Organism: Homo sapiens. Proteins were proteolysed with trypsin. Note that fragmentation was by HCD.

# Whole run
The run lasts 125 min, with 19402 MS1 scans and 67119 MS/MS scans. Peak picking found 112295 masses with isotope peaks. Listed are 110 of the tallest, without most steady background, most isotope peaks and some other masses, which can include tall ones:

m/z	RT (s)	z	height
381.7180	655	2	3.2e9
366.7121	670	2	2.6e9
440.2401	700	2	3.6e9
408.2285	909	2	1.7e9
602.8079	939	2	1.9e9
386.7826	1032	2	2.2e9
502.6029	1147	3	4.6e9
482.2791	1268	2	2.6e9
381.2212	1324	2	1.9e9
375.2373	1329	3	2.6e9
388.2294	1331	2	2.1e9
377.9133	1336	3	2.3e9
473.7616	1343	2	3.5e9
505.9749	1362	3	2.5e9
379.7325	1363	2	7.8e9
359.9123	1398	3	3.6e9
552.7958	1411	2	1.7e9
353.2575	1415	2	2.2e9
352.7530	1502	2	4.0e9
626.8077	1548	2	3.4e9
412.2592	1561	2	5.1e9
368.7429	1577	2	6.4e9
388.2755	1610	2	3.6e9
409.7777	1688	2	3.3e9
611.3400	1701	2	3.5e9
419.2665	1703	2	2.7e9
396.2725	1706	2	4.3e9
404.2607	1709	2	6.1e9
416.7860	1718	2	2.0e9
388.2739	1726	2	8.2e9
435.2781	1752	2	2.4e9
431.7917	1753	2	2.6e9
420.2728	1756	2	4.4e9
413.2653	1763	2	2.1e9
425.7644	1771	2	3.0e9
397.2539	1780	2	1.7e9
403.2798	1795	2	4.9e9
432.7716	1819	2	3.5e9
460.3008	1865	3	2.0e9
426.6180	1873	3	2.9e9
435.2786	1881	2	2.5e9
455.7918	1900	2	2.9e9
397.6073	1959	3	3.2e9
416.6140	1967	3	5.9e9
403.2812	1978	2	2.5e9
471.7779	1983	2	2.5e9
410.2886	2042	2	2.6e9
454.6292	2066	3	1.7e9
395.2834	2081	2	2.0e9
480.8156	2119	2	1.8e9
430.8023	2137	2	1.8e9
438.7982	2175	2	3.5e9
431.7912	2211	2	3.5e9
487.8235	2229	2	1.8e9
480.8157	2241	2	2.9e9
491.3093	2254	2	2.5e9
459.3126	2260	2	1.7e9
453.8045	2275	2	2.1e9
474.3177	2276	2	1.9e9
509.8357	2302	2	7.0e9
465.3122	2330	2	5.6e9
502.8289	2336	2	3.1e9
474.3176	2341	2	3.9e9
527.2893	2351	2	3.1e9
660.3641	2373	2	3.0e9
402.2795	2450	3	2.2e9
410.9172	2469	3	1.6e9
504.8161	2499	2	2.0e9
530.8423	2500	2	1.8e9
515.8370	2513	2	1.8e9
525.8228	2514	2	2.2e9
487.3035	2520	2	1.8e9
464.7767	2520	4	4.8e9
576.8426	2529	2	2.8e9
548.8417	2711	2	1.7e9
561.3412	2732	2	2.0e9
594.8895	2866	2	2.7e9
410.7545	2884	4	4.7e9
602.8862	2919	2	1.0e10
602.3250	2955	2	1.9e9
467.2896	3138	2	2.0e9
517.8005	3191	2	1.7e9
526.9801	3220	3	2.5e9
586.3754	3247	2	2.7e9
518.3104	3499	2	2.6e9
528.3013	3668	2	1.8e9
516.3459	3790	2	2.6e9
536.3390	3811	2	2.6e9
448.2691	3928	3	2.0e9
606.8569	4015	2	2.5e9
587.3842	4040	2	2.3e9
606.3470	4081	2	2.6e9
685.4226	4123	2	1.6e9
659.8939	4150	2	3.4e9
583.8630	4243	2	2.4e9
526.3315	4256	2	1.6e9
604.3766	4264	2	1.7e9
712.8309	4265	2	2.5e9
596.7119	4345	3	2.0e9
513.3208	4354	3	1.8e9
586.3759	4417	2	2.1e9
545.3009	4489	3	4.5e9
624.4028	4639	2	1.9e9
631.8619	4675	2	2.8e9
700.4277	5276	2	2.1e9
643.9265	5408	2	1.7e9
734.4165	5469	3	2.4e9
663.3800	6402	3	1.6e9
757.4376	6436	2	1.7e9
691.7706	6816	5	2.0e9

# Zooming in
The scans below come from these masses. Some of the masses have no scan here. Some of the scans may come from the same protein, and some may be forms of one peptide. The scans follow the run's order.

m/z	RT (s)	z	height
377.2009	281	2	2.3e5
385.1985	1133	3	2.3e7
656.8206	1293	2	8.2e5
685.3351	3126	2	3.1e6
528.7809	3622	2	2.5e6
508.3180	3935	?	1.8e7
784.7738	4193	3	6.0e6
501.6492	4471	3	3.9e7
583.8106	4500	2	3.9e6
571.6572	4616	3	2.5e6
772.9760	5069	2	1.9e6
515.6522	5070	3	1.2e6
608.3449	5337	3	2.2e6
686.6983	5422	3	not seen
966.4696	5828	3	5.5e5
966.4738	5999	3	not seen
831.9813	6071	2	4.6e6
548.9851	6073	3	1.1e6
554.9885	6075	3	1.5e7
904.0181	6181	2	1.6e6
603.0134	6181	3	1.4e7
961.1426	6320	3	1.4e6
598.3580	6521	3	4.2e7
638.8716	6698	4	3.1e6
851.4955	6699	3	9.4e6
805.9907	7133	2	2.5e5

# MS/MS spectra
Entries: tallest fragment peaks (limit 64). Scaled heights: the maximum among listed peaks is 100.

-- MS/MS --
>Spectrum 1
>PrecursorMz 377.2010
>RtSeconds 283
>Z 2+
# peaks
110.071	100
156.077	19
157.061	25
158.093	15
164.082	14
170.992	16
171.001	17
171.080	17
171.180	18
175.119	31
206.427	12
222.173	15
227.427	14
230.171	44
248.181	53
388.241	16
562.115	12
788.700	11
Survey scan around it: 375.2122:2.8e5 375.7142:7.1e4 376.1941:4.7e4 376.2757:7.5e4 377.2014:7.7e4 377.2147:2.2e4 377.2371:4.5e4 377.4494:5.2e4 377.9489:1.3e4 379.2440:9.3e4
Putative IDs: unknown

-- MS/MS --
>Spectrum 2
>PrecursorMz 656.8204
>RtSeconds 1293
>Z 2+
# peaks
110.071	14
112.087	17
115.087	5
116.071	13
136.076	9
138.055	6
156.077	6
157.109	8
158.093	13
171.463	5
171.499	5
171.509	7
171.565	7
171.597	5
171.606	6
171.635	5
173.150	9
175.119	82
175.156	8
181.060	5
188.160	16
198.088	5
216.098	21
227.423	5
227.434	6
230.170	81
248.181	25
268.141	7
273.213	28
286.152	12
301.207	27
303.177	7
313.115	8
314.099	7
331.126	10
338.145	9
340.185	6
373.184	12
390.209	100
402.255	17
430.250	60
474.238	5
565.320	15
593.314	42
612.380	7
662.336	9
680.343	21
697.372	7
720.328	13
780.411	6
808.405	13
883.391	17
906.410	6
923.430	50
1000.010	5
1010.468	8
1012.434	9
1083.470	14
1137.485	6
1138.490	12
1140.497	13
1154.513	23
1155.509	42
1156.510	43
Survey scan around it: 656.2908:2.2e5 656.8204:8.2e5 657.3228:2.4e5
Putative IDs:
1. [TMT6plex]-AEYSQDSQR: 99%
Peaks accounted for: 175.119 (y1), 303.177 (y2), 390.209 (y3), 720.328 (y6), 883.391 (y7), 1012.434 (y8), 301.207 (b1), 430.250 (b2), 593.314 (b3), 680.343 (b4), 808.405 (b5), 923.430 (b6), 1010.468 (b7), 157.109 (y1-H2O), 158.093 (y1-NH3), 286.152 (y2-NH3), 373.184 (y3-NH3), 662.336 (b4-H2O), 906.410 (b6-NH3), 273.213 (a1), 402.255 (a2), 565.320 (a3), 780.411 (a5), 198.088 (internal SQ-H2O), 216.098 (internal SQ), 313.115 (internal SQD-H2O), 331.126 (internal SQD), 112.087 (R-NH3 immonium), 136.076 (Y immonium), 230.170 (tag ion)

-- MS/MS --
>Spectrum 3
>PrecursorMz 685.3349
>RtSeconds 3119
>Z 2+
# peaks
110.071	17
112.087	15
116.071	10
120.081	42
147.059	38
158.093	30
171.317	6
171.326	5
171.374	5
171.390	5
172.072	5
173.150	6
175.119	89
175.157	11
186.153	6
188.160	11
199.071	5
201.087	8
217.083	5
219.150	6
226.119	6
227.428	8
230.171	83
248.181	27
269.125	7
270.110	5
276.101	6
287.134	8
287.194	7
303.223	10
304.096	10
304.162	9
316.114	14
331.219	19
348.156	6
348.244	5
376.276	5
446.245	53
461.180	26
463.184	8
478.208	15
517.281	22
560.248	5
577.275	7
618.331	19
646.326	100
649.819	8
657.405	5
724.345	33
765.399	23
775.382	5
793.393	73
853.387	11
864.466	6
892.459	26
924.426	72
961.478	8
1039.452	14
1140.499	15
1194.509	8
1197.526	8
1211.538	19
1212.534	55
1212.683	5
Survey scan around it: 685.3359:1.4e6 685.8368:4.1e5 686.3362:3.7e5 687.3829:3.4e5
Putative IDs:
1. [+229.1629]-TDAEFVC[+71.0371]ER: 90%
Peaks accounted for: 175.119 (y1), 304.162 (y2), 478.208 (y3), 577.275 (y4), 724.345 (y5), 853.387 (y6), 924.426 (y7), 1039.452 (y8), 331.219 (b1), 446.245 (b2), 517.281 (b3), 646.326 (b4), 793.393 (b5), 892.459 (b6), 158.093 (y1-NH3), 287.134 (y2-NH3), 461.180 (y3-NH3), 560.248 (y4-NH3), 775.382 (b5-H2O), 303.223 (a1), 618.331 (a4), 765.399 (a5), 864.466 (a6), 201.087 (internal AE), 276.101 (internal C[+71.0371]E-CO), 304.096 (internal C[+71.0371]E), 316.114 (internal DAE), 348.156 (internal AEF), 463.184 (internal DAEF), 112.087 (R-NH3 immonium), 120.081 (F immonium), 230.171 (tag ion)

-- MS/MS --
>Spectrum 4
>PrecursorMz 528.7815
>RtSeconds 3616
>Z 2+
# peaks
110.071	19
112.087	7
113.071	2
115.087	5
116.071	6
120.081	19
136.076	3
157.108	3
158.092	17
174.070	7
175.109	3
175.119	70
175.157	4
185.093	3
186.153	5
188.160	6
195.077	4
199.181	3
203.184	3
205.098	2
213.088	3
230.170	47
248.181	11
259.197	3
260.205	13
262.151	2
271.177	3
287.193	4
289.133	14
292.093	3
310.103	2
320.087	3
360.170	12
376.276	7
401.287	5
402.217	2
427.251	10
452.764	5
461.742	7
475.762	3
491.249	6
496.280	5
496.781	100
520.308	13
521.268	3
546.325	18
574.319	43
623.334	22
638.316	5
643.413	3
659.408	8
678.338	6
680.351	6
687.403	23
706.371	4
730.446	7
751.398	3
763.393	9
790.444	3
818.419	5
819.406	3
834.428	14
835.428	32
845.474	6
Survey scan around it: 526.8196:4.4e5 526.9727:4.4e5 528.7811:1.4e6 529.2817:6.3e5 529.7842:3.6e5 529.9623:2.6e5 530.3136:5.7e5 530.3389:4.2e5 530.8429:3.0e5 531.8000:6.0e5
Putative IDs:
1. [TMT6plex]-GM[Oxidation]GFLMR: 99%
Peaks accounted for: 175.119 (y1), 623.334 (y5), 287.193 (b1), 491.249 (b3), 638.316 (b4), 751.398 (b5), 157.108 (y1-H2O), 158.092 (y1-NH3), 289.133 (y2-NH3), 402.217 (y3-NH3), 706.371 (y6-CH4SO), 427.251 (b3-CH4SO), 574.319 (b4-CH4SO), 687.403 (b5-CH4SO), 259.197 (a1), 496.781 (parent-CH4SO 2+), 112.087 (R-NH3 immonium), 120.081 (F immonium), 230.170 (tag ion)

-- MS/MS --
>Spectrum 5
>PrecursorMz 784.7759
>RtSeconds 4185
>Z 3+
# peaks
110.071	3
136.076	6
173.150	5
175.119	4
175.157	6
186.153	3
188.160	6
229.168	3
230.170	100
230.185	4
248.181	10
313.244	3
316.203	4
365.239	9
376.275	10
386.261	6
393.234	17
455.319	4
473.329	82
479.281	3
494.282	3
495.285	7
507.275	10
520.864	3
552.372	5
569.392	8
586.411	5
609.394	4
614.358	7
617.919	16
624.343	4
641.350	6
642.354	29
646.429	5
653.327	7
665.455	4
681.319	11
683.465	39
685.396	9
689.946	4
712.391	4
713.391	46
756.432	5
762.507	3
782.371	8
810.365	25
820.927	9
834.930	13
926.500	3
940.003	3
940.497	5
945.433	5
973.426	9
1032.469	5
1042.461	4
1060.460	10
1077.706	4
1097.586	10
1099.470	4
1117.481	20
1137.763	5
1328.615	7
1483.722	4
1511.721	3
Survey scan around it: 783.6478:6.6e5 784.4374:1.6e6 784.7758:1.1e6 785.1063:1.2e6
Putative IDs:
1. [+229.1629]-YNC[+71.0371]EYSGPPK[+229.1629]PLPK[+229.1629] picked at isotope +1: 90%
Peaks accounted for: 376.275 (y1), 473.329 (y2), 586.411 (y3), 683.465 (y4), 520.864 (y5 2+), 1137.763 (y6), 569.392 (y6 2+), 617.919 (y7 2+), 646.429 (y8 2+), 689.946 (y9 2+), 393.234 (b1), 507.275 (b2), 681.319 (b3), 810.365 (b4), 973.426 (b5), 1060.460 (b6), 1117.481 (b7), 834.930 (b10 2+), 940.003 (b12 2+), 455.319 (y2-H2O), 665.455 (y4-H2O), 1042.461 (b6-H2O), 1099.470 (b7-H2O), 365.239 (a1), 479.281 (a2), 653.327 (a3), 782.371 (a4), 945.433 (a5), 1032.469 (a6), 552.372 (internal PPK[+229.1629]), 609.394 (internal GPPK[+229.1629]), 762.507 (internal PPK[+229.1629]PL), 136.076 (Y immonium), 230.170 (tag ion), 940.497 (b12 2+ 13C)

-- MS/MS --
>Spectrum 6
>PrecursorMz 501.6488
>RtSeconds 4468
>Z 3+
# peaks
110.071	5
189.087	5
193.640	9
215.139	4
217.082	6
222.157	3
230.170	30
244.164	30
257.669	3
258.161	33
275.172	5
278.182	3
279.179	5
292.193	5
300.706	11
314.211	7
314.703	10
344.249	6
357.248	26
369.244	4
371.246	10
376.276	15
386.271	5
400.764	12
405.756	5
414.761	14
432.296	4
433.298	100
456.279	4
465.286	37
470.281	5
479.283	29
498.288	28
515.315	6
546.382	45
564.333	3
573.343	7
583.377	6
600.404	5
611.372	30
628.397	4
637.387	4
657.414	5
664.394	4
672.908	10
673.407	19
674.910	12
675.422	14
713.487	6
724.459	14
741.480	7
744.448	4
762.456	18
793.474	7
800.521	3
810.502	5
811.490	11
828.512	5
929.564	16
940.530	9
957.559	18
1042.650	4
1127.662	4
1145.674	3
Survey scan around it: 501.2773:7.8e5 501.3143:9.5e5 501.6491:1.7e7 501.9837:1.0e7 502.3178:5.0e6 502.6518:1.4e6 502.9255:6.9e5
Putative IDs:
1. [TMT6plex]-REILSELGK[TMT6plex]: 99%
Peaks accounted for: 376.276 (y1), 433.298 (y2), 546.382 (y3), 675.422 (y4), 762.456 (y5), 386.271 (b1), 193.640 (b1 2+), 515.315 (b2), 258.161 (b2 2+), 628.397 (b3), 314.703 (b3 2+), 741.480 (b4), 371.246 (b4 2+), 828.512 (b5), 414.761 (b5 2+), 957.559 (b6), 479.283 (b6 2+), 1127.662 (b8), 564.333 (b8 2+), 657.414 (y4-H2O), 744.448 (y5-H2O), 498.288 (b2-NH3), 611.372 (b3-NH3), 724.459 (b4-NH3), 810.502 (b5-H2O), 811.490 (b5-NH3), 405.756 (b5-H2O 2+), 940.530 (b6-NH3), 470.281 (b6-H2O 2+), 600.404 (a3), 713.487 (a4), 800.521 (a5), 929.564 (a6), 189.087 (internal SE-CO), 217.082 (internal SE), 230.170 (tag ion)

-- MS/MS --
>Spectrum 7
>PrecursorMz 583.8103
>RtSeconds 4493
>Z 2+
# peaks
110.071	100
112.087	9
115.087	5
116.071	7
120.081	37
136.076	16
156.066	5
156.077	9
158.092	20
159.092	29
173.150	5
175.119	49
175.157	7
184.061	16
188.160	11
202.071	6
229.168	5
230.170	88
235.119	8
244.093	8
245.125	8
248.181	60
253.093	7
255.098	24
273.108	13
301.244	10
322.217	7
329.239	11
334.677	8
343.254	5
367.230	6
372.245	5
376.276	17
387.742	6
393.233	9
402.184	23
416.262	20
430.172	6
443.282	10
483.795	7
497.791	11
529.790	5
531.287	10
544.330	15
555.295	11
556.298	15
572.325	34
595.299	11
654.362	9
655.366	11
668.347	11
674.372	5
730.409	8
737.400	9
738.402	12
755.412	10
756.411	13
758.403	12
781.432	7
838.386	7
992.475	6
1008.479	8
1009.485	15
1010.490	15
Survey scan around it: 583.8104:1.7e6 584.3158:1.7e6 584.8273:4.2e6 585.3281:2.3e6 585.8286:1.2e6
Putative IDs:
1. [TMT6plex]-VNEWFSR: 95%
Peaks accounted for: 175.119 (y1), 595.299 (y4), 838.386 (y6), 329.239 (b1), 443.282 (b2), 572.325 (b3), 758.403 (b4), 158.092 (y1-NH3), 245.125 (y2-NH3), 555.295 (b3-NH3), 301.244 (a1), 544.330 (a3), 730.409 (a4), 430.172 (internal NEW), 112.087 (R-NH3 immonium), 120.081 (F immonium), 159.092 (W immonium), 230.170 (tag ion)

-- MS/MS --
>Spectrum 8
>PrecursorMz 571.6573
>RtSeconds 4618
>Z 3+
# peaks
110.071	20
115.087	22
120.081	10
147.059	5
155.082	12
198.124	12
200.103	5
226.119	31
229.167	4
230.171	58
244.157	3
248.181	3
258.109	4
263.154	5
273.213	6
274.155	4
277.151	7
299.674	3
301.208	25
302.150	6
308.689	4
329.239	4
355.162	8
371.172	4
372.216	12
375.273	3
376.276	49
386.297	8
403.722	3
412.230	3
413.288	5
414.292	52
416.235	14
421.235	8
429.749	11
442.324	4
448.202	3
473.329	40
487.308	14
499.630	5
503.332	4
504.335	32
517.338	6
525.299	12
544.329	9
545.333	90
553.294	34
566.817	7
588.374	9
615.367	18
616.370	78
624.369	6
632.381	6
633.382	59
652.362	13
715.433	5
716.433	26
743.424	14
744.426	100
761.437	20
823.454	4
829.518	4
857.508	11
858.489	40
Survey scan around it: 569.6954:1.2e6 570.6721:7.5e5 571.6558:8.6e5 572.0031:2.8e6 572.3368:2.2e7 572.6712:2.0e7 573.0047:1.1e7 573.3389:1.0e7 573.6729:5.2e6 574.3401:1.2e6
Putative IDs:
1. [+229.1629]-GEHVPGFC[+71.0371]LPK[+229.1629]: 90%
Peaks accounted for: 376.276 (y1), 473.329 (y2), 416.235 (b2), 553.294 (b3), 277.151 (b3 2+), 652.362 (b4), 403.722 (b6 2+), 372.216 (y4-NH3 2+), 525.299 (a3), 624.369 (a4), 302.150 (internal PGF), 110.071 (H immonium), 120.081 (F immonium), 230.171 (tag ion)
Another precursor seems to contribute: [TMT6plex]-AIMAQLPQEQK[TMT6plex]/3 at m/z 572.34, with 414.292 (b2), 504.335 (y2), 545.333 (b3), 616.370 (b4), 633.382 (y3), 744.426 (b5), 761.437 (y4), 857.508 (b6), 858.489 (y5)

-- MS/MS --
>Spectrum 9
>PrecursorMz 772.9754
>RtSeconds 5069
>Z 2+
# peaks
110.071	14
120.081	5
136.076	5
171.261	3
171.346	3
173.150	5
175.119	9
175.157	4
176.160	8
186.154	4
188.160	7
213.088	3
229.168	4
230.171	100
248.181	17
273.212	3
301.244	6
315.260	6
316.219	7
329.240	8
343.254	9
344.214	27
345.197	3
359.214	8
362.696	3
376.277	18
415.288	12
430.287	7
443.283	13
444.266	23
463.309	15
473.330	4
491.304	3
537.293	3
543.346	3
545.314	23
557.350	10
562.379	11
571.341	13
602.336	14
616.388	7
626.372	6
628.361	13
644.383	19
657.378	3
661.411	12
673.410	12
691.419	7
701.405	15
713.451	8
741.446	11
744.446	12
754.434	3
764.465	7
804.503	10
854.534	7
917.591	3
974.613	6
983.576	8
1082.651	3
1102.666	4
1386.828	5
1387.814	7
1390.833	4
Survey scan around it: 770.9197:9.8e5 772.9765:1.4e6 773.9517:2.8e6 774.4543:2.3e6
Putative IDs:
1. [TMT6plex]-NVQGILEVSK[TMT6plex]: 99%
Peaks accounted for: 376.277 (y1), 463.309 (y2), 562.379 (y3), 691.419 (y4), 804.503 (y5), 917.591 (y6), 974.613 (y7), 1102.666 (y8), 344.214 (b1), 443.283 (b2), 571.341 (b3), 628.361 (b4), 741.446 (b5), 854.534 (b6), 983.576 (b7), 1082.651 (b8), 673.410 (y4-H2O), 316.219 (a1), 415.288 (a2), 543.346 (a3), 713.451 (a5), 764.465 (parent-NH3 2+), 230.171 (tag ion)

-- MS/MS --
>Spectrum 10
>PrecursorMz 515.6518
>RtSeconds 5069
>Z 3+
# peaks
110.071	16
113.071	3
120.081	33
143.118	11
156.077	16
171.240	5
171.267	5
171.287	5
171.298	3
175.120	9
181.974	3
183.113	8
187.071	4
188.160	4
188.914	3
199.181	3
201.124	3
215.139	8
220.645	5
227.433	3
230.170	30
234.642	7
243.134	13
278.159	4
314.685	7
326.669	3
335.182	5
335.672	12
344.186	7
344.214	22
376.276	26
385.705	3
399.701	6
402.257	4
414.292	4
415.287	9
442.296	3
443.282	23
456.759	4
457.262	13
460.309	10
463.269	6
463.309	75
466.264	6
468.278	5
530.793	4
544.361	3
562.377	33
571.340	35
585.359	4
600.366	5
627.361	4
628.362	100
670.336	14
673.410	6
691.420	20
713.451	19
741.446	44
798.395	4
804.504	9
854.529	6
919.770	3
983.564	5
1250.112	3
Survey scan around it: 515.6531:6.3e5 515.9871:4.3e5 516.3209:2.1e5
The same neutral mass as scan 9, at another charge and at about the same time. Shared peaks include that scan's b4, b5, b6, y1, y2, y3, y4 and y5.
Putative IDs:
1. [TMT6plex]-NVQGILEVSK[TMT6plex]: 99%
Peaks accounted for: 376.276 (y1), 463.309 (y2), 562.377 (y3), 691.420 (y4), 804.504 (y5), 344.214 (b1), 443.282 (b2), 571.340 (b3), 628.362 (b4), 741.446 (b5), 854.529 (b6), 544.361 (y3-H2O), 673.410 (y4-H2O), 415.287 (a2), 600.366 (a4), 713.451 (a5), 215.139 (internal LE-CO), 243.134 (internal LE), 230.170 (tag ion)

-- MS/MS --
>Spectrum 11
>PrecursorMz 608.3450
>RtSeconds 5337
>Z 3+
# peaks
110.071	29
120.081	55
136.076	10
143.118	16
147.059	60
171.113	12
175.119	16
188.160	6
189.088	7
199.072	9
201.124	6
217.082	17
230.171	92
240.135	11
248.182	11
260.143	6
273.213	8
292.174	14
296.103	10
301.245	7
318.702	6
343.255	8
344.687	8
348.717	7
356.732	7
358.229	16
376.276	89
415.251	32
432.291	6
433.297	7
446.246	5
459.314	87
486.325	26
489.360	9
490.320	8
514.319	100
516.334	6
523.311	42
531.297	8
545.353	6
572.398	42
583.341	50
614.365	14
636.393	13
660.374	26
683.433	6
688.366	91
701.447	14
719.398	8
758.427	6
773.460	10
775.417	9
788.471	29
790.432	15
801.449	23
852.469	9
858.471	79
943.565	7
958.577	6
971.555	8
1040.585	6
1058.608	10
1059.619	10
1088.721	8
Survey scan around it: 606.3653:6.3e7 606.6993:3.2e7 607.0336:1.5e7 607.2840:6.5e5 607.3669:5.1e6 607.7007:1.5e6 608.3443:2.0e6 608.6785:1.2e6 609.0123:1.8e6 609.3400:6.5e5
Putative IDs:
1. [+229.1629]-QGVC[+71.0371]IGLSEIM[+15.9949]K[+229.1629]: 90%
Peaks accounted for: 376.276 (y1), 523.311 (y2), 636.393 (y3), 318.702 (y3 2+), 852.469 (y5), 358.229 (b1), 415.251 (b2), 514.319 (b3), 688.366 (b4), 801.449 (b5), 858.471 (b6), 971.555 (b7), 459.314 (y2-CH4SO), 572.398 (y3-CH4SO), 788.471 (y5-CH4SO), 958.577 (y7-CH4SO), 1040.585 (b8-H2O), 486.325 (a3), 660.374 (a4), 943.565 (a7), 230.171 (tag ion)

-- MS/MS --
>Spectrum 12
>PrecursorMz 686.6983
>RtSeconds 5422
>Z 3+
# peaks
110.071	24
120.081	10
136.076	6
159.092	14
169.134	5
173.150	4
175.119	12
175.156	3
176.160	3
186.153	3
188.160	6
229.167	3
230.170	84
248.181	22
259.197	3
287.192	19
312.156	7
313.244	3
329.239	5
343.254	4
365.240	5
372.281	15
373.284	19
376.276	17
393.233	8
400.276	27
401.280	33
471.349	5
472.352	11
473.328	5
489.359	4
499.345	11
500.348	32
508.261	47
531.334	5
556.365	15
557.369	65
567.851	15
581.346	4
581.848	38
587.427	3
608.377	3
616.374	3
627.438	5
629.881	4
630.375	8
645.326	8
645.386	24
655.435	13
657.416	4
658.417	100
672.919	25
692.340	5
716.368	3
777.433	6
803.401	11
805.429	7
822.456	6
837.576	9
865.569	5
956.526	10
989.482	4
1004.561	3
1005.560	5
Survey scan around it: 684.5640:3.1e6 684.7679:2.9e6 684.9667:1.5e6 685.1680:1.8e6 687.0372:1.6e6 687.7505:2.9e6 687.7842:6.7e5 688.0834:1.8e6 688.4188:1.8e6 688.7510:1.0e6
Putative IDs:
1. [TMT6plex]-VTTNPVDLWSAPSSQAR: 90%
Peaks accounted for: 175.119 (y1), 645.326 (y6), 716.368 (y7), 803.401 (y8), 989.482 (y9), 329.239 (b1), 531.334 (b3), 956.526 (b7), 159.092 (W immonium), 230.170 (tag ion)

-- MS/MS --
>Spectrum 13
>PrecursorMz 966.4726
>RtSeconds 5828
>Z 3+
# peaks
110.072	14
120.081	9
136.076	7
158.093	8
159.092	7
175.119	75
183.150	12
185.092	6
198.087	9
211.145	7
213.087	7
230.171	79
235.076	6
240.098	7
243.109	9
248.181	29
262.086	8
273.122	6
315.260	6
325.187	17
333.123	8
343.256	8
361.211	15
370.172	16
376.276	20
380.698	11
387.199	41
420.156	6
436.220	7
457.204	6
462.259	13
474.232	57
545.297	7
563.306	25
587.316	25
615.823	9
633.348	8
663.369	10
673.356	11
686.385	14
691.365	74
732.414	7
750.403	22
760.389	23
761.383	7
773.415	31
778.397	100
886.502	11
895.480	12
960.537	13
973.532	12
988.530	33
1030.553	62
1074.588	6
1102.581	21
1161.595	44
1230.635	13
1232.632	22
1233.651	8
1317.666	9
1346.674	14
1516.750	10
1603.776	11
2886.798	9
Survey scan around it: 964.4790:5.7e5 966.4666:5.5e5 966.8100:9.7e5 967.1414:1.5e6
Putative IDs:
1. [TMT6plex]-MTTQSPLNQSSM[Oxidation]NAMGSLSVLSPDR: 99%
Peaks accounted for: 175.119 (y1), 387.199 (y3), 474.232 (y4), 587.316 (y5), 686.385 (y6), 773.415 (y7), 886.502 (y8), 973.532 (y9), 1030.553 (y10), 1161.595 (y11), 1232.632 (y12), 1346.674 (y13), 361.211 (b1), 462.259 (b2), 563.306 (b3), 691.365 (b4), 778.397 (b5), 988.530 (b7), 1102.581 (b8), 1230.635 (b9), 1317.666 (b10), 158.093 (y1-NH3), 273.122 (y2-NH3), 370.172 (y3-NH3), 457.204 (y4-NH3), 1516.750 (y15-CH4SO), 1603.776 (y16-CH4SO), 545.297 (b3-H2O), 673.356 (b4-H2O), 760.389 (b5-H2O), 663.369 (a4), 750.403 (a5), 960.537 (a7), 1074.588 (a8), 183.150 (internal PL-CO), 185.092 (internal SP), 211.145 (internal PL), 213.087 (internal PD), 235.076 (internal SM[Oxidation]), 243.109 (internal NQ), 262.086 (internal M[Oxidation]N), 325.187 (internal PLN), 333.123 (internal M[Oxidation]NA), 420.156 (internal SM[Oxidation]NA), 230.171 (tag ion)

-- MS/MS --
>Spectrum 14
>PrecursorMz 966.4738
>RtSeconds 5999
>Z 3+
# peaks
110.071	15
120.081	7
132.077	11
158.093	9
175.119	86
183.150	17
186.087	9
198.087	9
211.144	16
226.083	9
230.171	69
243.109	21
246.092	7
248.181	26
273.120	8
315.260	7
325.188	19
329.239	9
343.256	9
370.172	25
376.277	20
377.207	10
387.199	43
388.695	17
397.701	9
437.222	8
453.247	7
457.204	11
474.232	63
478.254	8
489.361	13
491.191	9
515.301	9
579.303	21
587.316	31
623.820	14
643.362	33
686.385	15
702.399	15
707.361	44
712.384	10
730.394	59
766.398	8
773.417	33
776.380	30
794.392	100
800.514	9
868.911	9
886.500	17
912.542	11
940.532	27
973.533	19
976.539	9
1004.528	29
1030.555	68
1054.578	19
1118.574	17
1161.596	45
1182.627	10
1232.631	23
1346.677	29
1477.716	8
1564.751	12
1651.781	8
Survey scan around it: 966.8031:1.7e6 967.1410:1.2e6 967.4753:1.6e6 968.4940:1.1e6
The same precursor as scan 13, but 3 min later. A modification may sit on another residue here, which would move the fragments between the two sites. Shared peaks include that scan's y6, y7, y8, y9, y10, y11, y12 and y13.
Putative IDs:
1. [TMT6plex]-M[Oxidation]TTQSPLNQSSMNAMGSLSVLSPDR: 99%
Peaks accounted for: 175.119 (y1), 387.199 (y3), 474.232 (y4), 587.316 (y5), 686.385 (y6), 773.417 (y7), 886.500 (y8), 973.533 (y9), 1030.555 (y10), 1161.596 (y11), 1232.631 (y12), 1346.677 (y13), 1477.716 (y14), 1564.751 (y15), 1651.781 (y16), 377.207 (b1), 478.254 (b2), 579.303 (b3), 707.361 (b4), 794.392 (b5), 1004.528 (b7), 1118.574 (b8), 158.093 (y1-NH3), 273.120 (y2-NH3), 370.172 (y3-NH3), 457.204 (y4-NH3), 515.301 (b3-CH4SO), 643.362 (b4-CH4SO), 730.394 (b5-CH4SO), 776.380 (b5-H2O), 940.532 (b7-CH4SO), 1054.578 (b8-CH4SO), 1182.627 (b9-CH4SO), 766.398 (a5), 976.539 (a7), 183.150 (internal PL-CO), 186.087 (internal NA), 211.144 (internal PL), 243.109 (internal NQ), 246.092 (internal MN), 325.188 (internal PLN), 453.247 (internal PLNQ), 230.171 (tag ion)

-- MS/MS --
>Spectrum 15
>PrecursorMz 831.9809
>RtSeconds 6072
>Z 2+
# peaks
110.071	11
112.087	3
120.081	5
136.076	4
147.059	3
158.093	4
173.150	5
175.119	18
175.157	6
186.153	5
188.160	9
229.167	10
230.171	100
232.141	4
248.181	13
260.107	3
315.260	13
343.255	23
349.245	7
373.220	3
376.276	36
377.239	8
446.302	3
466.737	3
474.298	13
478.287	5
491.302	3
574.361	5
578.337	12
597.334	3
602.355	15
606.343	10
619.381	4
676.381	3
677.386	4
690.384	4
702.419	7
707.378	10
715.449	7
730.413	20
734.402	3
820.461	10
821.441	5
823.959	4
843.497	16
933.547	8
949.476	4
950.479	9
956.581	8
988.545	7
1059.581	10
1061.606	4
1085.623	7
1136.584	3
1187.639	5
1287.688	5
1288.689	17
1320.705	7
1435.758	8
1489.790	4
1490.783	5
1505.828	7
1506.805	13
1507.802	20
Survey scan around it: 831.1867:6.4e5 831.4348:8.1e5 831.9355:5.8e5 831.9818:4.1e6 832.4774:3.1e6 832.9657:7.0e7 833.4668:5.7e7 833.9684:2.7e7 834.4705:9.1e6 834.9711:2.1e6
Putative IDs:
1. [TMT6plex]-LMQQLLESDK[TMT6plex]: 99%
Peaks accounted for: 376.276 (y1), 491.302 (y2), 578.337 (y3), 707.378 (y4), 820.461 (y5), 933.547 (y6), 1061.606 (y7), 1320.705 (y9), 343.255 (b1), 474.298 (b2), 602.355 (b3), 730.413 (b4), 843.497 (b5), 956.581 (b6), 1085.623 (b7), 1287.688 (b9), 315.260 (a1), 446.302 (a2), 574.361 (a3), 702.419 (a4), 230.171 (tag ion)

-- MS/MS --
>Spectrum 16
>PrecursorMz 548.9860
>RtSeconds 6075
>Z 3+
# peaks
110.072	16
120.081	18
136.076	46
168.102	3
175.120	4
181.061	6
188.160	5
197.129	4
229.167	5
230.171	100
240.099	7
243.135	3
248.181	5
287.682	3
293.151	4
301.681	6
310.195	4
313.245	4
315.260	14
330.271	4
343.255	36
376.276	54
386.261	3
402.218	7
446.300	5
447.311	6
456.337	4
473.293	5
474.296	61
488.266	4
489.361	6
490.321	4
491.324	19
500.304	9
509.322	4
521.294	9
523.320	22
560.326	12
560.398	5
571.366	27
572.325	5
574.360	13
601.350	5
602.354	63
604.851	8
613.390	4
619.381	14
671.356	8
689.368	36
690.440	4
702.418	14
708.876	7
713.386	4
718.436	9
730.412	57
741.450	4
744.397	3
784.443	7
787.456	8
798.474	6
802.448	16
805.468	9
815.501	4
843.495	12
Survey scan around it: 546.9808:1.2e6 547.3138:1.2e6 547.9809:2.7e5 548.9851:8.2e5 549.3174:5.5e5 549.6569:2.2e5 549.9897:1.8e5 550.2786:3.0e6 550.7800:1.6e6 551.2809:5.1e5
Compared with scan 15, this peptide measures about 18.01 Da lighter. The peaks in common include scan 15's b1, b2, b3, b4, b5 and y1. Moved by the same mass: scan 15's y2 to 473.293, y3 to 560.326, y4 to 689.368, y5 to 802.448.
Putative IDs:
1. [TMT6plex]-LMQQLLESD[Dehydrated]K[TMT6plex]: 80%
2. [TMT6plex]-LMQQLLES[Dehydrated]DK[TMT6plex]: 10%
Same sequence; the site is what is uncertain.
Peaks accounted for (top candidate): 376.276 (y1), 473.293 (y2), 560.326 (y3), 689.368 (y4), 802.448 (y5), 343.255 (b1), 474.296 (b2), 602.354 (b3), 730.412 (b4), 843.495 (b5), 671.356 (y4-H2O), 784.443 (y5-H2O), 713.386 (b4-NH3), 315.260 (a1), 446.300 (a2), 574.360 (a3), 702.418 (a4), 815.501 (a5), 243.135 (internal LE), 230.171 (tag ion)

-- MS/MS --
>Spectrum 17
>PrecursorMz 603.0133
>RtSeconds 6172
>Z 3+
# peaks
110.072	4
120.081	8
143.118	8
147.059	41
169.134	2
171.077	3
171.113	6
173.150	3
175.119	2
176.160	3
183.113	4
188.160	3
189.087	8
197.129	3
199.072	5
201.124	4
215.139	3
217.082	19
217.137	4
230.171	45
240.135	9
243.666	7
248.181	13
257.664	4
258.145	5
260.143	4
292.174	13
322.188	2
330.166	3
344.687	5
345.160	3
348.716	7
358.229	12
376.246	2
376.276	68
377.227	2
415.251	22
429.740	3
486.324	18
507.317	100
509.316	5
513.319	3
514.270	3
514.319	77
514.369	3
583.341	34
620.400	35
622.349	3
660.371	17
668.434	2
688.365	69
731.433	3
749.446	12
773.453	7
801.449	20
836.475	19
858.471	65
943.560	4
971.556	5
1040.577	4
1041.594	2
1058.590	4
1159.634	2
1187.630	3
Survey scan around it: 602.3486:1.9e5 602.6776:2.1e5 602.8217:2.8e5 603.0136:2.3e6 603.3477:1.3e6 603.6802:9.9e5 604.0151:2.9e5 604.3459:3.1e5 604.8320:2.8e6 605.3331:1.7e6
Compared with scan 11, this peptide measures about 16.00 Da lighter. The peaks in common include that scan's b1, b2, b3, b4, b5, b6, b7 and y1. Moved by the same mass: that scan's y2 to 507.317, y3 to 620.400, y5 to 836.475.
Putative IDs:
1. [+229.1629]-QGVC[+71.0371]IGLSEIMK[+229.1629]: 90%
Peaks accounted for: 376.276 (y1), 507.317 (y2), 620.400 (y3), 749.446 (y4), 836.475 (y5), 358.229 (b1), 415.251 (b2), 514.319 (b3), 688.365 (b4), 801.449 (b5), 858.471 (b6), 971.556 (b7), 1058.590 (b8), 1187.630 (b9), 731.433 (y4-H2O), 1040.577 (b8-H2O), 486.324 (a3), 660.371 (a4), 773.453 (a5), 943.560 (a7), 1159.634 (a9), 143.118 (internal IG-CO), 171.113 (internal IG), 183.113 (internal LS-H2O), 189.087 (internal SE-CO), 199.072 (internal SE-H2O), 201.124 (internal LS), 217.082 (internal SE), 240.135 (internal GLS-H2O), 258.145 (internal GLS), 330.166 (internal LSE), 345.160 (internal C[+71.0371]IG), 230.171 (tag ion)

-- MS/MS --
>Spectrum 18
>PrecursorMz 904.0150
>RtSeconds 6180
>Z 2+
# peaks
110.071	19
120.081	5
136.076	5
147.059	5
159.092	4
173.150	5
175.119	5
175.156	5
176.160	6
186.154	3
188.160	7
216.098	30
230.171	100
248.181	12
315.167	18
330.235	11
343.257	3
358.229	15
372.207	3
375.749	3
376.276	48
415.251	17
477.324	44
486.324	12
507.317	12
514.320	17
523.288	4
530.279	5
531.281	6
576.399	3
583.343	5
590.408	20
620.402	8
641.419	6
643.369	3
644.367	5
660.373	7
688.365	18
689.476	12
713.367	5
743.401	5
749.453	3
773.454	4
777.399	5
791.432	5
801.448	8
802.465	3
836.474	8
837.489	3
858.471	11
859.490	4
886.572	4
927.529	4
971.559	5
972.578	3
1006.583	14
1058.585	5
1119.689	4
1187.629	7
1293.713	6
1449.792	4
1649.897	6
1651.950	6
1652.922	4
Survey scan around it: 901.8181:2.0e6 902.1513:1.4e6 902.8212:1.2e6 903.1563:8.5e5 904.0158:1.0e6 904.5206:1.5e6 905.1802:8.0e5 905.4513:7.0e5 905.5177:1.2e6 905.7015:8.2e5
The same neutral mass as scan 17, in a different charge state and at about the same time. The peaks in common include scan 17's b6, b7, b8, b9, y1, y2, y3 and y5.
Putative IDs:
1. [+229.1629]-QGVC[+71.0371]IGLSEIMK[+229.1629]: 90%
Peaks accounted for: 376.276 (y1), 507.317 (y2), 620.402 (y3), 836.474 (y5), 1006.583 (y7), 1293.713 (y9), 1449.792 (y11), 358.229 (b1), 415.251 (b2), 514.320 (b3), 688.365 (b4), 801.448 (b5), 858.471 (b6), 971.559 (b7), 1058.585 (b8), 1187.629 (b9), 330.235 (a1), 486.324 (a3), 660.373 (a4), 773.454 (a5), 230.171 (tag ion)

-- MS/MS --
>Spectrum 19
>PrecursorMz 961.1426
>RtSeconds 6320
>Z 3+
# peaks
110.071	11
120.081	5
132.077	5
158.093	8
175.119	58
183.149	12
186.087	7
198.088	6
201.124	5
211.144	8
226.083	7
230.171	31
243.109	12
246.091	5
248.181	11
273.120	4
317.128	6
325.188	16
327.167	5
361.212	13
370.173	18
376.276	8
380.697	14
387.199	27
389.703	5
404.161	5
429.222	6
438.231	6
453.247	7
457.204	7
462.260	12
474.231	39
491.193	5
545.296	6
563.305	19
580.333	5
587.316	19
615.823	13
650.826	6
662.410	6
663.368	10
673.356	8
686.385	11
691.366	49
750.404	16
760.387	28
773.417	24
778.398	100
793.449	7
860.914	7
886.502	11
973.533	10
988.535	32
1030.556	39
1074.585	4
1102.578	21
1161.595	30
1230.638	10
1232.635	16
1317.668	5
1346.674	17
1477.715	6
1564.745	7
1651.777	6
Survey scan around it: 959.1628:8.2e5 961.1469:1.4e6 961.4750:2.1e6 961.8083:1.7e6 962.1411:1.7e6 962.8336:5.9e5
Compared with scan 13, the neutral mass is about 15.99 Da lighter. Shared peaks include that scan's y6, y7, y8, y9, y10, y11, y12 and y13.
Putative IDs:
1. [TMT6plex]-MTTQSPLNQSSMNAMGSLSVLSPDR: 99%
Peaks accounted for: 175.119 (y1), 387.199 (y3), 474.231 (y4), 587.316 (y5), 686.385 (y6), 773.417 (y7), 886.502 (y8), 973.533 (y9), 1030.556 (y10), 1161.595 (y11), 1232.635 (y12), 1346.674 (y13), 1477.715 (y14), 1564.745 (y15), 1651.777 (y16), 361.212 (b1), 462.260 (b2), 563.305 (b3), 691.366 (b4), 778.398 (b5), 988.535 (b7), 1102.578 (b8), 1230.638 (b9), 1317.668 (b10), 158.093 (y1-NH3), 273.120 (y2-NH3), 370.173 (y3-NH3), 457.204 (y4-NH3), 545.296 (b3-H2O), 673.356 (b4-H2O), 760.387 (b5-H2O), 663.368 (a4), 750.404 (a5), 1074.585 (a8), 183.149 (internal PL-CO), 186.087 (internal NA), 201.124 (internal SL), 211.144 (internal PL), 243.109 (internal NQ), 246.091 (internal MN), 317.128 (internal MNA), 325.188 (internal PLN), 404.161 (internal SMNA), 453.247 (internal PLNQ), 230.171 (tag ion)

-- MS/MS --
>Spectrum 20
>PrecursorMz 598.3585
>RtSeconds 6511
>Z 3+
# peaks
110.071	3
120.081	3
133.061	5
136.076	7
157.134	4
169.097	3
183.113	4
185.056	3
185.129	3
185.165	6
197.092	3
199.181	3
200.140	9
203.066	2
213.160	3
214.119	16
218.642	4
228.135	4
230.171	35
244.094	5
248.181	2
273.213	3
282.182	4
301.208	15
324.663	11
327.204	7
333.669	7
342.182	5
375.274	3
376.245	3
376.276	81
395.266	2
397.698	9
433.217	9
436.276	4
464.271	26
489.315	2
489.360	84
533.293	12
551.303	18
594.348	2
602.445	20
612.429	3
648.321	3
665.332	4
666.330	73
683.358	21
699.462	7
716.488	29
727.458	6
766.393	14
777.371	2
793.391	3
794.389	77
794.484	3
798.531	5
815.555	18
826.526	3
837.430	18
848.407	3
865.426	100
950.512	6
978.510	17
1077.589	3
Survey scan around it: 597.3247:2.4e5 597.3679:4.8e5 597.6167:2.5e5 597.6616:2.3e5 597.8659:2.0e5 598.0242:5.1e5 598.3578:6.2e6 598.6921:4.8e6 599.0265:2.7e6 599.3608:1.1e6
Putative IDs:
1. [TMT6plex]-AYSDQAIVNLLK[TMT6plex]: 99%
Peaks accounted for: 376.276 (y1), 489.360 (y2), 602.445 (y3), 716.488 (y4), 815.555 (y5), 301.208 (b1), 464.271 (b2), 551.303 (b3), 666.330 (b4), 794.389 (b5), 865.426 (b6), 978.510 (b7), 1077.589 (b8), 699.462 (y4-NH3), 798.531 (y5-NH3), 533.293 (b3-H2O), 648.321 (b4-H2O), 848.407 (b6-NH3), 273.213 (a1), 436.276 (a2), 766.393 (a5), 837.430 (a6), 950.512 (a7), 157.134 (internal AI-CO), 185.056 (internal SD-H2O), 185.129 (internal AI), 185.165 (internal IV-CO), 200.140 (internal NL-CO), 203.066 (internal SD), 213.160 (internal IV), 214.119 (internal VN), 228.135 (internal NL), 244.094 (internal DQ), 327.204 (internal IVN), 136.076 (Y immonium), 230.171 (tag ion)

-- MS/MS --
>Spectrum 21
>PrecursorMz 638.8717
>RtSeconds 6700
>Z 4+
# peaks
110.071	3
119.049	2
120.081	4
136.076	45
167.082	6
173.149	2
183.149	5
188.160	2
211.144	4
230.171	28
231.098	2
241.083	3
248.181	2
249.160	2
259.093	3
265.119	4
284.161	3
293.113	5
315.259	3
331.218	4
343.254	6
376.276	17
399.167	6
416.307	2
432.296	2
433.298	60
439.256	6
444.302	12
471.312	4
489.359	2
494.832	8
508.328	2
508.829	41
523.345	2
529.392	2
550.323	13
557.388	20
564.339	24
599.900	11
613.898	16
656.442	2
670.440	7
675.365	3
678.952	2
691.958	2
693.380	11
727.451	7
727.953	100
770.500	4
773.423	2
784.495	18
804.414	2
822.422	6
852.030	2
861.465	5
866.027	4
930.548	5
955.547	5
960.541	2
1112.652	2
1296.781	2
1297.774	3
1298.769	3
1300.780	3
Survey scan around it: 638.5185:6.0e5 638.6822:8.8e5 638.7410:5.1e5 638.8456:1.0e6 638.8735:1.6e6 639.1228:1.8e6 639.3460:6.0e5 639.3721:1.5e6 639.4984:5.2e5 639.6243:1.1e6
Putative IDs:
1. [TMT6plex]-LQSTK[TMT6plex]PIIDLYEEMGK[TMT6plex]: 99%
Peaks accounted for: 376.276 (y1), 433.298 (y2), 564.339 (y3), 693.380 (y4), 822.422 (y5), 343.254 (b1), 471.312 (b2), 508.829 (b5 2+), 613.898 (b7 2+), 670.440 (b8 2+), 727.953 (b9 2+), 784.495 (b10 2+), 866.027 (b11 2+), 930.548 (b12 2+), 675.365 (y4-H2O), 804.414 (y5-H2O), 315.259 (a1), 183.149 (internal PI-CO), 211.144 (internal PI), 231.098 (internal EE-CO), 241.083 (internal EE-H2O), 259.093 (internal EE), 265.119 (internal YE-CO), 293.113 (internal YE), 439.256 (internal PIID), 136.076 (Y immonium), 230.171 (tag ion)

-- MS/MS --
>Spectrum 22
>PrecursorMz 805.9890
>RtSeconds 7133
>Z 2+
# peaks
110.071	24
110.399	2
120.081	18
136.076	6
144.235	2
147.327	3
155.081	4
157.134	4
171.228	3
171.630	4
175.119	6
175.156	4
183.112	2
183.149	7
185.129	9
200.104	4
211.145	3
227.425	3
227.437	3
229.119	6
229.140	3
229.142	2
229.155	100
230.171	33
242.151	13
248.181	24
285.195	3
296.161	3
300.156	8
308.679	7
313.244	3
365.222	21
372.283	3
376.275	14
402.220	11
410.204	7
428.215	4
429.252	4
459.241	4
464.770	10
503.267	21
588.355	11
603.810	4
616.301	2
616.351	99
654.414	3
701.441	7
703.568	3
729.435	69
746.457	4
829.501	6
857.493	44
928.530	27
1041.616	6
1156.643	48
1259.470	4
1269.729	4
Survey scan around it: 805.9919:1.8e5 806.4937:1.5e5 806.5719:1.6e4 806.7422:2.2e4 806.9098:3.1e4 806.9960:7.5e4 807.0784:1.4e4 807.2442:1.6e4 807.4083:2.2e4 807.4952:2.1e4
Putative IDs:
1. [TMT6plex]-GDTLLQALDLLPL: 90%
Peaks accounted for: 229.155 (y2), 402.220 (b2), 503.267 (b3), 616.351 (b4), 729.435 (b5), 857.493 (b6), 928.530 (b7), 1041.616 (b8), 1156.643 (b9), 1269.729 (b10), 211.145 (y2-H2O), 588.355 (a4), 701.441 (a5), 829.501 (a6), 157.134 (internal AL-CO), 185.129 (internal AL), 200.104 (internal QA), 229.119 (internal LD), 242.151 (internal LQ), 300.156 (internal ALD), 428.215 (internal QALD), 230.171 (tag ion)

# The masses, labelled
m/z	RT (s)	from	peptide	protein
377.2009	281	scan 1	unknown	-
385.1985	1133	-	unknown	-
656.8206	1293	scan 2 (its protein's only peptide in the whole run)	[TMT6plex]-AEYSQDSQR	KIF24 (rests on one peptide)
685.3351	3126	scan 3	[+229.1629]-TDAEFVC[+71.0371]ER	BRCA1
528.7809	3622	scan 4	[TMT6plex]-GM[Oxidation]GFLMR	GCN1
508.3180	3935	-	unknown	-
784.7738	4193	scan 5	[+229.1629]-YNC[+71.0371]EYSGPPK[+229.1629]PLPK[+229.1629] picked at isotope +1	NPC1
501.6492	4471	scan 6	[TMT6plex]-REILSELGK[TMT6plex]	GCN1
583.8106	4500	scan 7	[TMT6plex]-VNEWFSR	BRCA1
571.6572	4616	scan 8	[+229.1629]-GEHVPGFC[+71.0371]LPK[+229.1629]	GCN1
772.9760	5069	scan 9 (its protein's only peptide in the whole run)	[TMT6plex]-NVQGILEVSK[TMT6plex]	NAXD (rests on one peptide)
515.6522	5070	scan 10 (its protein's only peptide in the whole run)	[TMT6plex]-NVQGILEVSK[TMT6plex]	NAXD (rests on one peptide)
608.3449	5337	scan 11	[+229.1629]-QGVC[+71.0371]IGLSEIM[+15.9949]K[+229.1629]	GCN1
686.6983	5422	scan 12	[TMT6plex]-VTTNPVDLWSAPSSQAR	NPC1
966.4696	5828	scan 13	[TMT6plex]-MTTQSPLNQSSM[Oxidation]NAMGSLSVLSPDR	GCN1
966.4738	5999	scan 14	[TMT6plex]-M[Oxidation]TTQSPLNQSSMNAMGSLSVLSPDR	GCN1
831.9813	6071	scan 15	[TMT6plex]-LMQQLLESDK[TMT6plex]	GCN1
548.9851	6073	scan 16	[TMT6plex]-LMQQLLESD[Dehydrated]K[TMT6plex] (site uncertain)	GCN1
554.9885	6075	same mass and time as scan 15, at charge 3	[TMT6plex]-LMQQLLESDK[TMT6plex]	GCN1
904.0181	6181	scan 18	[+229.1629]-QGVC[+71.0371]IGLSEIMK[+229.1629]	GCN1
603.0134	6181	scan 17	[+229.1629]-QGVC[+71.0371]IGLSEIMK[+229.1629]	GCN1
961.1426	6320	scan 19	[TMT6plex]-MTTQSPLNQSSMNAMGSLSVLSPDR	GCN1
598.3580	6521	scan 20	[TMT6plex]-AYSDQAIVNLLK[TMT6plex]	GCN1
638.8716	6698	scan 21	[TMT6plex]-LQSTK[TMT6plex]PIIDLYEEMGK[TMT6plex]	CMPK1
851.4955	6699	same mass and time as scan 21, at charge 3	[TMT6plex]-LQSTK[TMT6plex]PIIDLYEEMGK[TMT6plex]	CMPK1
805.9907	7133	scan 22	[TMT6plex]-GDTLLQALDLLPL	GCN1

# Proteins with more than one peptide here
- Scans 3 and 7: 2 peptides of Breast cancer type 1 susceptibility protein (BRCA1, P38398). These scans cover residues 382-388 and 1691-1699 of its 1863 residues.
- Scans 4, 6, 8, 11, 13, 14, 15, 16, 17, 18, 19, 20 and 22: 8 peptides of Stalled ribosome sensor GCN1 (GCN1, Q92616). These scans cover residues 27-35, 456-468, 713-737, 1381-1390, 1981-1992, 2248-2258, 2531-2537 and 2610-2621 of its 2671 residues.
- Scans 5 and 12: 2 peptides of NPC intracellular cholesterol transporter 1 (NPC1, O15118). These scans cover residues 40-53 and 373-389 of its 1278 residues.